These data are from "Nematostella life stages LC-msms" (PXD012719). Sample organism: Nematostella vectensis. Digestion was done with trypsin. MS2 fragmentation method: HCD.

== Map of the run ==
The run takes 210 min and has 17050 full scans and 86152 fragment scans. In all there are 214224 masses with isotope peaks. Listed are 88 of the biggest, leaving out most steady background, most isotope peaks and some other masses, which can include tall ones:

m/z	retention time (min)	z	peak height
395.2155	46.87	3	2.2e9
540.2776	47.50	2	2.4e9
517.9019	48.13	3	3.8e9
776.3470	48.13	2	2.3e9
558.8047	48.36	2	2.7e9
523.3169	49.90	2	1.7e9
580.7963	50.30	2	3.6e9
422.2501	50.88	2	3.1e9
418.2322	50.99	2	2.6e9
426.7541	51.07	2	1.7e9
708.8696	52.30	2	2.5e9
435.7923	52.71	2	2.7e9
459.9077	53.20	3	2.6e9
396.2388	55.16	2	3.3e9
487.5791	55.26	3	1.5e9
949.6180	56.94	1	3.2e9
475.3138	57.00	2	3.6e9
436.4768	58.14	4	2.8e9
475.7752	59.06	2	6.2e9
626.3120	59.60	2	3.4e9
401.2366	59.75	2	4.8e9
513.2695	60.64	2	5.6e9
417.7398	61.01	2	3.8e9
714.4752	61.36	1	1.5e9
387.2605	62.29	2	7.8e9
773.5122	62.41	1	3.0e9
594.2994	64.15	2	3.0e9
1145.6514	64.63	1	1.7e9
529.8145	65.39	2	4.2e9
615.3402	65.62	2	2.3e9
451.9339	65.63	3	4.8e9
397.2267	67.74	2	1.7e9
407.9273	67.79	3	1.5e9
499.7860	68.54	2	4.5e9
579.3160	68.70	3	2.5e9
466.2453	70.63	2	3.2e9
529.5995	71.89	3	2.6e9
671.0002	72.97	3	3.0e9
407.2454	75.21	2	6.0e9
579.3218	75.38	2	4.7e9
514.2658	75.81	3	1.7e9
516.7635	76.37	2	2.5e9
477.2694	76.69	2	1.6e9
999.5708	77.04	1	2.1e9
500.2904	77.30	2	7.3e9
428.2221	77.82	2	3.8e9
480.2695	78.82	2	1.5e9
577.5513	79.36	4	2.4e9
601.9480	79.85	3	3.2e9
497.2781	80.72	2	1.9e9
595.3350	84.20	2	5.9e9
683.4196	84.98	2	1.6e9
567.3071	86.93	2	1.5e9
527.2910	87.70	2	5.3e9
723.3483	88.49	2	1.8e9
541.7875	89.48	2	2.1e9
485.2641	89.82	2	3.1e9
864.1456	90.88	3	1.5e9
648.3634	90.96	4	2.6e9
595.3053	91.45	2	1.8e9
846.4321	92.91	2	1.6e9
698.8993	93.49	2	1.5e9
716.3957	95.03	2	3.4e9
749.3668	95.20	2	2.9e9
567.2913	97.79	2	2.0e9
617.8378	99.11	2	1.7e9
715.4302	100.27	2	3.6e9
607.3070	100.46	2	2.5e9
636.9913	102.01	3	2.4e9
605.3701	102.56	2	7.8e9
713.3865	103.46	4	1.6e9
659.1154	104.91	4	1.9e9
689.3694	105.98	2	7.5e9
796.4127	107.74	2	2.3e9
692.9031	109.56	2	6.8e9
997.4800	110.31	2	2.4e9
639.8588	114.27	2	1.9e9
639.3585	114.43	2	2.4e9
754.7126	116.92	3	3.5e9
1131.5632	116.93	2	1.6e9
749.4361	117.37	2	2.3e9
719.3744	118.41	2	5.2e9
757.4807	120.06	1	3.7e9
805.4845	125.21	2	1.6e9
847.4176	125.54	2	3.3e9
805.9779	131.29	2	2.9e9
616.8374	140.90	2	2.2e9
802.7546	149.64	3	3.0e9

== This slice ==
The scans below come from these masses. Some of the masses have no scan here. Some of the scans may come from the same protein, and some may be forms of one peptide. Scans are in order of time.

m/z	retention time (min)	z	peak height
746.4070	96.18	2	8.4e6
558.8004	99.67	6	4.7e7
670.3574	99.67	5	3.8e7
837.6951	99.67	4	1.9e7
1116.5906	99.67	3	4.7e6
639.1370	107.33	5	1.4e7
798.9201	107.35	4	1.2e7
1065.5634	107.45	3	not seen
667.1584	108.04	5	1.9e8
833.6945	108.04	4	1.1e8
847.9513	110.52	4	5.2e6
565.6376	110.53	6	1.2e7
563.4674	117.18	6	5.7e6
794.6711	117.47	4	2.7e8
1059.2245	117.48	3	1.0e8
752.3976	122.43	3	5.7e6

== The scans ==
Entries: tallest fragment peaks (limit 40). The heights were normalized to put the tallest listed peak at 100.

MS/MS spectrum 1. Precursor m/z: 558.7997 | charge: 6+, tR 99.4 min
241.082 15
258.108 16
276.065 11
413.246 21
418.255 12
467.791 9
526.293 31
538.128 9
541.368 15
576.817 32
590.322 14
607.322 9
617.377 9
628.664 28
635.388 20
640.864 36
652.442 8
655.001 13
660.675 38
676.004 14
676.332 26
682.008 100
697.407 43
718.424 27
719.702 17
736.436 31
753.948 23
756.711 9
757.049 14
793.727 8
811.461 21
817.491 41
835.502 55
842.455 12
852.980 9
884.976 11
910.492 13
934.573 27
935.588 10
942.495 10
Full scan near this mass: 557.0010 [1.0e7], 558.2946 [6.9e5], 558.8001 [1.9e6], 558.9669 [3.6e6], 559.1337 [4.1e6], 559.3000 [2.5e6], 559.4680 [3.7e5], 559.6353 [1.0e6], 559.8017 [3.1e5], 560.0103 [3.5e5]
Fragment ions:
413.246 → y(6)^2
526.293 → y(8)^2 +PE
576.817 → y(9)^2 +T
640.864 → y(10)^2 +K
697.407 → y(11)^2 +L
753.948 → y(12)^2 +L
811.461 → y(13)^2 +D
884.976 → y(14)^2 +M[Oxidation]
590.322 → y(14)^3
942.495 → y(15)^2 +D
628.664 → y(15)^3
682.008 → y(16)^3 +C[Carbamidomethyl]
719.702 → y(17)^3 +L
635.388 → b(6)
736.436 → b(7) +T
835.502 → b(8) +V
418.255 → b(8)^2
934.573 → b(9) +V
467.791 → b(9)^2
852.980 → y(14)-CH4SO^2
910.492 → y(15)-CH4SO^2
617.377 → b(6)-H2O
718.424 → b(7)-H2O
817.491 → b(8)-H2O
258.108 → internal QE
276.065 → internal C[Carbamidomethyl]D
538.128 → internal C[Carbamidomethyl]DM[Oxidation]D
Top candidate: VTLAHLTVVQELC[Carbamidomethyl]DM[Oxidation]DLLKTPEHFPIRR
Match probability: 0.99
Close rivals: nothing close
Protein: Vitellogenin (NEMVEDRAFT_v1g205229, A7S177)

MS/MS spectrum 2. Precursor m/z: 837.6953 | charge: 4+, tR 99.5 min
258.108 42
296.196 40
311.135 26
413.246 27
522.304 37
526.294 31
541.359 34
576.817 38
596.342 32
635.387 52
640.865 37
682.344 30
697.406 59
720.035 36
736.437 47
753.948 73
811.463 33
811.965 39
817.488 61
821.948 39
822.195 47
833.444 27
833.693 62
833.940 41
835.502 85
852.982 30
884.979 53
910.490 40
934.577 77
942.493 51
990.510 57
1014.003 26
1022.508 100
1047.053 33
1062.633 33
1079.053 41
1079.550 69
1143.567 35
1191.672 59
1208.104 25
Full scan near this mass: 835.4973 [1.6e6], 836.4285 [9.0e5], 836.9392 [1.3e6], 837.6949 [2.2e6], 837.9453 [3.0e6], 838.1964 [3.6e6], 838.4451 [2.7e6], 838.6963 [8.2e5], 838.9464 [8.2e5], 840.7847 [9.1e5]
Same neutral mass as scan 1, at another charge and at about the same time. Shared peaks include scan 1's y(8)^2, y(9)^2, y(10)^2, y(11)^2, y(12)^2, y(13)^2, y(14)^2 and y(15)^2.
Fragment ions:
541.359 → y(4)
413.246 → y(6)^2 +HF
526.294 → y(8)^2 +PE
576.817 → y(9)^2 +T
640.865 → y(10)^2 +K
697.406 → y(11)^2 +L
753.948 → y(12)^2 +L
811.463 → y(13)^2 +D
884.979 → y(14)^2 +M[Oxidation]
942.493 → y(15)^2 +D
1022.508 → y(16)^2 +C[Carbamidomethyl]
1079.053 → y(17)^2 +L
1143.567 → y(18)^2 +E
522.304 → b(5)
635.387 → b(6) +L
736.437 → b(7) +T
835.502 → b(8) +V
934.577 → b(9) +V
1062.633 → b(10) +Q
1191.672 → b(11) +E
596.342 → b(11)^2
852.982 → y(14)-CH4SO^2
910.490 → y(15)-CH4SO^2
990.510 → y(16)-CH4SO^2
1014.003 → y(16)-NH3^2
1047.053 → y(17)-CH4SO^2
296.196 → b(3)-H2O
817.488 → b(8)-H2O
833.444 → precursor-NH3^4
258.108 → internal QE
811.965 → y(13)^2+i
833.693 → precursor-NH3^4+i
833.940 → precursor-NH3^4+2i
1079.550 → y(17)^2+i
Top candidate: VTLAHLTVVQELC[Carbamidomethyl]DM[Oxidation]DLLKTPEHFPIRR
Match probability: 0.99
Close rivals: nothing close
Protein: Vitellogenin (NEMVEDRAFT_v1g205229, A7S177)

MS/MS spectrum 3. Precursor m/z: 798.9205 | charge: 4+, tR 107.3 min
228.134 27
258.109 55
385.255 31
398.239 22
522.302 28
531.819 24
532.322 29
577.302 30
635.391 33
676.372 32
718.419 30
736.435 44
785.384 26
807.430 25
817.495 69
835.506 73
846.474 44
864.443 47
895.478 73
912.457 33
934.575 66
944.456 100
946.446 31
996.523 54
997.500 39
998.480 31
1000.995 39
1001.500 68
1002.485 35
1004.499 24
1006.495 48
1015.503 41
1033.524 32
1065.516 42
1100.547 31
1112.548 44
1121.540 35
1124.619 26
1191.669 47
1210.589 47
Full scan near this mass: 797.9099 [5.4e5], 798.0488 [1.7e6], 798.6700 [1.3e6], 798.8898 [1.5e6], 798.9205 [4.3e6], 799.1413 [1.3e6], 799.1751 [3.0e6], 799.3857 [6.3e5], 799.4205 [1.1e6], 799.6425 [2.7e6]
Fragment ions:
385.255 → y(3) +PIR
532.322 → y(4) +F
895.478 → y(7) +PEH
996.523 → y(8) +T
1124.619 → y(9) +K
864.443 → y(14)^2
944.456 → y(15)^2 +C[Carbamidomethyl]
1000.995 → y(16)^2 +L
1065.516 → y(17)^2 +E
522.302 → b(5)
635.391 → b(6) +L
736.435 → b(7) +T
835.506 → b(8) +V
934.575 → b(9) +V
531.819 → b(10)^2 +Q
1191.669 → b(11) +E
912.457 → y(15)-CH4SO^2
1033.524 → y(17)-CH4SO^2
718.419 → b(7)-H2O
817.495 → b(8)-H2O
228.134 → internal VQ
258.109 → internal QE
1001.500 → y(16)^2+i
Top candidate: VTLAHLTVVQELC[Carbamidomethyl]DM[Oxidation]DLLKTPEHFPIR at M+1
Match probability: 0.99
Close rivals: nothing close
Protein: Vitellogenin (NEMVEDRAFT_v1g205229, A7S177)

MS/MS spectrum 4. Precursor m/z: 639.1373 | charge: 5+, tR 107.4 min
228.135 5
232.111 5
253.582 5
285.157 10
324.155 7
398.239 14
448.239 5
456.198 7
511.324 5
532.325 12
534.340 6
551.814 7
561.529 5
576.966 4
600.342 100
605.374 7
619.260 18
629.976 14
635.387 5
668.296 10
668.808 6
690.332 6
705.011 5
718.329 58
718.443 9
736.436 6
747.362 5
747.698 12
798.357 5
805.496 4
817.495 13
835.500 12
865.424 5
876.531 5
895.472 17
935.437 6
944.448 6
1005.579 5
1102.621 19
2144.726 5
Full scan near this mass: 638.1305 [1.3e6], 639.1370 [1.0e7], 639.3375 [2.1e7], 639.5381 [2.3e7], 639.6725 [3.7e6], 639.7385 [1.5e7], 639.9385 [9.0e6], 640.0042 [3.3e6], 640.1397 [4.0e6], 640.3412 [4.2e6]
Relative to scan 2, this peptide measures about 156.10 Da lighter. Recurring here: that scan's b(6), b(7) and b(8). Shifted by that mass, divided by the ion's charge: that scan's y(8)^2 to 448.239 (y(7)^2 here), y(16)^2 to 944.448 (y(15)^2 here).
Fragment ions:
532.325 → y(4)
895.472 → y(7) +PEH
448.239 → y(7)^2
944.448 → y(15)^2
629.976 → y(15)^3
635.387 → b(6)
736.436 → b(7) +T
835.500 → b(8) +V
935.437 → y(15)-H2O^2
817.495 → b(8)-H2O
Top candidate: VTLAHLTVVQELC[Carbamidomethyl]DM[Oxidation]DLLKTPEHFPIR
Match probability: 0.60
Close rivals: nothing close
Protein: Vitellogenin (NEMVEDRAFT_v1g205229, A7S177), if the peptide is right

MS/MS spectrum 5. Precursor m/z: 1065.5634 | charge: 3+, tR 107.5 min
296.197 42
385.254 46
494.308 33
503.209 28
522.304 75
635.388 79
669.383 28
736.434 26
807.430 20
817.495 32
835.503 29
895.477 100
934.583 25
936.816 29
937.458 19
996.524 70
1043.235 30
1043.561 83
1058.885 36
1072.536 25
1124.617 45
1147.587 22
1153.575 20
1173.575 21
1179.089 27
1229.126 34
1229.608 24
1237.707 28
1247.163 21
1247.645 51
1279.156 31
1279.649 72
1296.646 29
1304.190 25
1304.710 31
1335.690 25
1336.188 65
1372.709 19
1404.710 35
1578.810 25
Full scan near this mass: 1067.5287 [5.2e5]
Fragment ions:
385.254 → y(3) +PIR
669.383 → y(5) +HF
895.477 → y(7) +PE
996.524 → y(8) +T
1124.617 → y(9) +K
1237.707 → y(10) +L
1179.089 → y(19)^2
1279.156 → y(21)^2 +TV
1335.690 → y(22)^2 +L
522.304 → b(5)
635.388 → b(6) +L
736.434 → b(7) +T
835.503 → b(8) +V
934.583 → b(9) +V
296.197 → b(3)-H2O
817.495 → b(8)-H2O
494.308 → a(5)
1058.885 → precursor-NH3^3
1279.649 → y(21)^2+i
1336.188 → y(22)^2+i
Top candidate: VTLAHLTVVQELC[Carbamidomethyl]DM[Oxidation]DLLKTPEHFPIR at M+3
Match probability: 0.90
Close rivals: nothing close
Protein: Vitellogenin (NEMVEDRAFT_v1g205229, A7S177)

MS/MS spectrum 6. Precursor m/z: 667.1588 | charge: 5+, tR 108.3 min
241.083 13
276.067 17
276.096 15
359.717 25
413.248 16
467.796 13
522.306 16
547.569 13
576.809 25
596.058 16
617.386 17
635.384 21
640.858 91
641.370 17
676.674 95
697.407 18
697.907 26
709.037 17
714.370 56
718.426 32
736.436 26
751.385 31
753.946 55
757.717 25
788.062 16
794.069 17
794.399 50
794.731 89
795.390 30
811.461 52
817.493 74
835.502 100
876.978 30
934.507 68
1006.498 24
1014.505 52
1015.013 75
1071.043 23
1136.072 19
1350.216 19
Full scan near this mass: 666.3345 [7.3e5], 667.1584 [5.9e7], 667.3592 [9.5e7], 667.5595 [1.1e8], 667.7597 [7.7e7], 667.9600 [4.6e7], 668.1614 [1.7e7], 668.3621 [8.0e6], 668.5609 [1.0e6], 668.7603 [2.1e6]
Compared with scan 2, the neutral mass is about 15.99 Da lighter. The peaks in common include that scan's b(7), b(8), y(6)^2, y(9)^2, y(10)^2, y(11)^2, y(12)^2 and y(13)^2. Moved by the same mass, divided by the ion's charge: that scan's y(14)^2 to 876.978, y(15)^2 to 934.507, y(16)^2 to 1014.505, y(17)^2 to 1071.043.
Fragment ions:
413.248 → y(6)^2
576.809 → y(9)^2 +TPE
640.858 → y(10)^2 +K
697.407 → y(11)^2 +L
753.946 → y(12)^2 +L
811.461 → y(13)^2 +D
876.978 → y(14)^2 +M
934.507 → y(15)^2 +D
1014.505 → y(16)^2 +C[Carbamidomethyl]
676.674 → y(16)^3
1071.043 → y(17)^2 +L
714.370 → y(17)^3
522.306 → b(5)
635.384 → b(6) +L
736.436 → b(7) +T
835.502 → b(8) +V
467.796 → b(9)^2 +V
617.386 → b(6)-H2O
718.426 → b(7)-H2O
359.717 → b(7)-H2O^2
817.493 → b(8)-H2O
276.067 → internal C[Carbamidomethyl]D
697.907 → y(11)^2+i
1015.013 → y(16)^2+i
Top candidate: VTLAHLTVVQELC[Carbamidomethyl]DMDLLKTPEHFPIRR
Match probability: 0.99
Close rivals: nothing close
Protein: Vitellogenin (NEMVEDRAFT_v1g205229, A7S177)

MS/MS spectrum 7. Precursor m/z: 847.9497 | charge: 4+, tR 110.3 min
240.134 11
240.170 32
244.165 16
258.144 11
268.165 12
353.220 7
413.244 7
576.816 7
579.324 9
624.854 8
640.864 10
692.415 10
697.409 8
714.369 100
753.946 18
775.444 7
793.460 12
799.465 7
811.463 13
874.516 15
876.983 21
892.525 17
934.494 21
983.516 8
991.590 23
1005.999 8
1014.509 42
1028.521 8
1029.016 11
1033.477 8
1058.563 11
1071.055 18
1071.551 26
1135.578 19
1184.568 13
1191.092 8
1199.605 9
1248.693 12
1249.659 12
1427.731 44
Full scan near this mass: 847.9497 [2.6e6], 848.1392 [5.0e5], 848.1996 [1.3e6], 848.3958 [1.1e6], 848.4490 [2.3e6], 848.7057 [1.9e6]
Relative to scan 6, this peptide measures about 57.01 Da heavier. Recurring here: that scan's y(11)^2, y(12)^2, y(13)^2, y(14)^2, y(15)^2, y(16)^2, y(17)^2 and y(17)^3. Shifted by that mass: that scan's b(5) to 579.324, b(7) to 793.460, b(8) to 892.525.
Fragment ions:
413.244 → y(6)^2
576.816 → y(9)^2 +TPE
640.864 → y(10)^2 +K
697.409 → y(11)^2 +L
753.946 → y(12)^2 +L
811.463 → y(13)^2 +D
876.983 → y(14)^2 +M
934.494 → y(15)^2 +D
1014.509 → y(16)^2 +C[Carbamidomethyl]
1071.055 → y(17)^2 +L
714.369 → y(17)^3
1135.578 → y(18)^2 +E
1199.605 → y(19)^2 +Q
258.144 → b(2) +[Carbamidomethyl]-VT
579.324 → b(5) +LAH
692.415 → b(6) +L
793.460 → b(7) +T
892.525 → b(8) +V
991.590 → b(9) +V
1248.693 → b(11) +QE
624.854 → b(11)^2
1005.999 → y(16)-NH3^2
1191.092 → y(19)-NH3^2
240.134 → b(2)-H2O
353.220 → b(3)-H2O
775.444 → b(7)-H2O
874.516 → b(8)-H2O
1071.551 → y(17)^2+i
Top candidate: [Carbamidomethyl]-VTLAHLTVVQELC[Carbamidomethyl]DMDLLKTPEHFPIRR
Match probability: 0.75
Close rivals: nothing close
Protein: Vitellogenin (NEMVEDRAFT_v1g205229, A7S177), if the peptide is right

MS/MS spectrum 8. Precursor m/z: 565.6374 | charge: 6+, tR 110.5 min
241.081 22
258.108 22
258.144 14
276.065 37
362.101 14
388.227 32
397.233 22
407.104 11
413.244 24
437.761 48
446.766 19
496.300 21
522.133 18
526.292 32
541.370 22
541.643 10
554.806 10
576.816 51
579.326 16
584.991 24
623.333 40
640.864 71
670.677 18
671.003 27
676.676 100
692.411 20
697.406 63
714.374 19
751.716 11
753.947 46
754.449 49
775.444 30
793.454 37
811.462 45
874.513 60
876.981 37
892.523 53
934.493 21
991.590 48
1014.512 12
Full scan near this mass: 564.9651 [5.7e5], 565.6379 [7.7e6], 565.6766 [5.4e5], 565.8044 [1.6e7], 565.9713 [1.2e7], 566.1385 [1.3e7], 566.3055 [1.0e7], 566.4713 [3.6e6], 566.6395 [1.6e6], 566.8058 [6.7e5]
Compared with scan 6, this peptide measures about 57.02 Da heavier. Shared peaks include that scan's y(11)^2, y(12)^2, y(13)^2, y(14)^2, y(15)^2, y(16)^2, y(16)^3 and y(17)^3. Moved by the same mass, divided by the ion's charge: scan 6's b(5) to 579.326, b(6) to 692.411, b(7) to 793.454, b(8) to 892.523, b(9)^2 to 496.300.
Fragment ions:
413.244 → y(6)^2
526.292 → y(8)^2 +PE
576.816 → y(9)^2 +T
640.864 → y(10)^2 +K
697.406 → y(11)^2 +L
753.947 → y(12)^2 +L
811.462 → y(13)^2 +D
876.981 → y(14)^2 +M
584.991 → y(14)^3
934.493 → y(15)^2 +D
623.333 → y(15)^3
1014.512 → y(16)^2 +C[Carbamidomethyl]
676.676 → y(16)^3
714.374 → y(17)^3 +L
258.144 → b(2) +[Carbamidomethyl]-VT
579.326 → b(5) +LAH
692.411 → b(6) +L
793.454 → b(7) +T
397.233 → b(7)^2
892.523 → b(8) +V
446.766 → b(8)^2
991.590 → b(9) +V
496.300 → b(9)^2
775.444 → b(7)-H2O
388.227 → b(7)-H2O^2
874.513 → b(8)-H2O
437.761 → b(8)-H2O^2
258.108 → internal QE
276.065 → internal C[Carbamidomethyl]D
362.101 → internal DMD
407.104 → internal C[Carbamidomethyl]DM
522.133 → internal C[Carbamidomethyl]DMD
754.449 → y(12)^2+i
Top candidate: [Carbamidomethyl]-VTLAHLTVVQELC[Carbamidomethyl]DMDLLKTPEHFPIRR
Match probability: 0.65
Close rivals: VTLAH[Carbamidomethyl]LTVVQELC[Carbamidomethyl]DMDLLKTPEHFPIRR, 0.05
The peaks do not settle the modification site.
Protein: Vitellogenin (NEMVEDRAFT_v1g205229, A7S177), if the peptide is right

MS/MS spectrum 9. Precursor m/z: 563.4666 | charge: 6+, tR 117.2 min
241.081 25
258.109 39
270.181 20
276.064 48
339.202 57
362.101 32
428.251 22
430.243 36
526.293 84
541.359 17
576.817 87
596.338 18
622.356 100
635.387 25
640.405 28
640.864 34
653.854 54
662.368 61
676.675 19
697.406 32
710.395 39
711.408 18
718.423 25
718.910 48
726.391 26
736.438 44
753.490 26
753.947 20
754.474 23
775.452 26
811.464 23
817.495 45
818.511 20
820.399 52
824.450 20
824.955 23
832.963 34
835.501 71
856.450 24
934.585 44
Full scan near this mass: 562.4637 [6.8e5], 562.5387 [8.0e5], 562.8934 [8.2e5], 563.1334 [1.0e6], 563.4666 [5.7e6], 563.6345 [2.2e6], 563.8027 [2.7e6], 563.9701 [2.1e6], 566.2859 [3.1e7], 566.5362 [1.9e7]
Fragment ions: none made
Top candidate: not identified

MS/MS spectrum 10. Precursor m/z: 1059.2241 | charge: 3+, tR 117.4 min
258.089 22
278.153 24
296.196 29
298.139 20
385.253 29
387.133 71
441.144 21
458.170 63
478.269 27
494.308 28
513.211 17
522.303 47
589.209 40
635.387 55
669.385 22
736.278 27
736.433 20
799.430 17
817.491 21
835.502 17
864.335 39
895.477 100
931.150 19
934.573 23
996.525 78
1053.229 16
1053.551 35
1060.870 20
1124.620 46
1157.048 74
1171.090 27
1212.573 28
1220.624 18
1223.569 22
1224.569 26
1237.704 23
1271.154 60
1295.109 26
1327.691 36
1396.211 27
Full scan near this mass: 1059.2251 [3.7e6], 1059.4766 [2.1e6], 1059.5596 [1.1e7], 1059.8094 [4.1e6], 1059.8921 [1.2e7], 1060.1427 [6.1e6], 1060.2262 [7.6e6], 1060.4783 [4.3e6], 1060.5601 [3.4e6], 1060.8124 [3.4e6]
Against scan 6, the neutral mass is about 156.11 Da lighter. Recurring here: scan 6's b(5), b(6), b(7) and b(8).
Fragment ions:
385.253 → y(3) +PIR
669.385 → y(5) +HF
895.477 → y(7) +PE
996.525 → y(8) +T
1124.620 → y(9) +K
1237.704 → y(10) +L
1171.090 → y(19)^2
1220.624 → y(20)^2 +V
1271.154 → y(21)^2 +T
1327.691 → y(22)^2 +L
522.303 → b(5)
635.387 → b(6) +L
736.433 → b(7) +T
835.502 → b(8) +V
934.573 → b(9) +V
1396.211 → b(24)^2
296.196 → b(3)-H2O
817.491 → b(8)-H2O
494.308 → a(5)
1053.229 → precursor-H2O^3
1053.551 → precursor-NH3^3
Top candidate: VTLAHLTVVQELC[Carbamidomethyl]DMDLLKTPEHFPIR
Match probability: 0.90
Close rivals: nothing close
Protein: Vitellogenin (NEMVEDRAFT_v1g205229, A7S177)

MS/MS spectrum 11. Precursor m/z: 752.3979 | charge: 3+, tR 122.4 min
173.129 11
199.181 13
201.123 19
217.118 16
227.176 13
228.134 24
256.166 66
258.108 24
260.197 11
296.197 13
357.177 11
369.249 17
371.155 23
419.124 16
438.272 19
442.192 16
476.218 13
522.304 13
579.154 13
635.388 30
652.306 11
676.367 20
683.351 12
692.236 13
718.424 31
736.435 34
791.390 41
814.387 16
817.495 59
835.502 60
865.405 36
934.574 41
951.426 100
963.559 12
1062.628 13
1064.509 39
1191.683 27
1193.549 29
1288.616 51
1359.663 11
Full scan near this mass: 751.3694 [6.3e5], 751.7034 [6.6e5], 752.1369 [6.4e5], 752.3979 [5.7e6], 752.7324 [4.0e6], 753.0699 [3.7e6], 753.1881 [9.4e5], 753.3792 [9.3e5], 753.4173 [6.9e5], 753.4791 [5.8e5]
Fragment ions:
260.197 → y(2) +LK
676.367 → y(5) +M[Carbamidomethyl]DL
791.390 → y(6) +D
951.426 → y(7) +C[Carbamidomethyl]
476.218 → y(7)^2
1064.509 → y(8) +L
1193.549 → y(9) +E
201.123 → b(2) +VT
522.304 → b(5) +LAH
635.388 → b(6) +L
736.435 → b(7) +T
835.502 → b(8) +V
934.574 → b(9) +V
1062.628 → b(10) +Q
1191.683 → b(11) +E
652.306 → y(10)-H2O^2
296.197 → b(3)-H2O
718.424 → b(7)-H2O
817.495 → b(8)-H2O
173.129 → a(2)
199.181 → internal LL-CO
227.176 → internal LL
228.134 → internal VQ
258.108 → internal QE
357.177 → internal VQE
419.124 → internal DM[Carbamidomethyl]D
579.154 → internal C[Carbamidomethyl]DM[Carbamidomethyl]D
Top candidate: VTLAHLTVVQELC[Carbamidomethyl]DM[Carbamidomethyl]DLLK
Match probability: 0.40
Close rivals: VTLAHLTVVQELC[Carbamidomethyl]DMD[Carbamidomethyl]LLK, 0.30
The peaks do not settle the modification site.
Protein: Vitellogenin (NEMVEDRAFT_v1g205229, A7S177), if the peptide is right

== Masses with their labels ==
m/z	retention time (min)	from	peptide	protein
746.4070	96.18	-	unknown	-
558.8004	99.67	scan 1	VTLAHLTVVQELC[Carbamidomethyl]DM[Oxidation]DLLKTPEHFPIRR	Vitellogenin (A7S177)
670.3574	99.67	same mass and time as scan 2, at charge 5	VTLAHLTVVQELC[Carbamidomethyl]DM[Oxidation]DLLKTPEHFPIRR	Vitellogenin (A7S177)
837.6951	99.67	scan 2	VTLAHLTVVQELC[Carbamidomethyl]DM[Oxidation]DLLKTPEHFPIRR	Vitellogenin (A7S177)
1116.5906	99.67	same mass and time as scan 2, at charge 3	VTLAHLTVVQELC[Carbamidomethyl]DM[Oxidation]DLLKTPEHFPIRR	Vitellogenin (A7S177)
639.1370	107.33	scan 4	VTLAHLTVVQELC[Carbamidomethyl]DM[Oxidation]DLLKTPEHFPIR (uncertain)	Vitellogenin (A7S177), if the peptide is right
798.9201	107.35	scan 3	VTLAHLTVVQELC[Carbamidomethyl]DM[Oxidation]DLLKTPEHFPIR at M+1	Vitellogenin (A7S177)
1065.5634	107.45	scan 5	VTLAHLTVVQELC[Carbamidomethyl]DM[Oxidation]DLLKTPEHFPIR at M+3	Vitellogenin (A7S177)
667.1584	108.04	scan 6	VTLAHLTVVQELC[Carbamidomethyl]DMDLLKTPEHFPIRR	Vitellogenin (A7S177)
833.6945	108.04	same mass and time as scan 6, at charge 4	VTLAHLTVVQELC[Carbamidomethyl]DMDLLKTPEHFPIRR	Vitellogenin (A7S177)
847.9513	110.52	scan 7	[Carbamidomethyl]-VTLAHLTVVQELC[Carbamidomethyl]DMDLLKTPEHFPIRR (uncertain)	Vitellogenin (A7S177), if the peptide is right
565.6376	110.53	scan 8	[Carbamidomethyl]-VTLAHLTVVQELC[Carbamidomethyl]DMDLLKTPEHFPIRR (uncertain)	Vitellogenin (A7S177), if the peptide is right
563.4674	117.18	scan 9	unknown	-
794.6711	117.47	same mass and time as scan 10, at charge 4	VTLAHLTVVQELC[Carbamidomethyl]DMDLLKTPEHFPIR	Vitellogenin (A7S177)
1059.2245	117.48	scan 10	VTLAHLTVVQELC[Carbamidomethyl]DMDLLKTPEHFPIR	Vitellogenin (A7S177)
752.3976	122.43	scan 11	VTLAHLTVVQELC[Carbamidomethyl]DM[Carbamidomethyl]DLLK (only a guess)	Vitellogenin (A7S177), if the peptide is right

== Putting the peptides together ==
- Scans 1, 2, 3, 5, 6 and 10: 2 peptides of Vitellogenin (NEMVEDRAFT_v1g205229, A7S177). These scans cover residues 487-514 of its 1488 residues. Scans 4, 7, 8 and 11 may belong here too.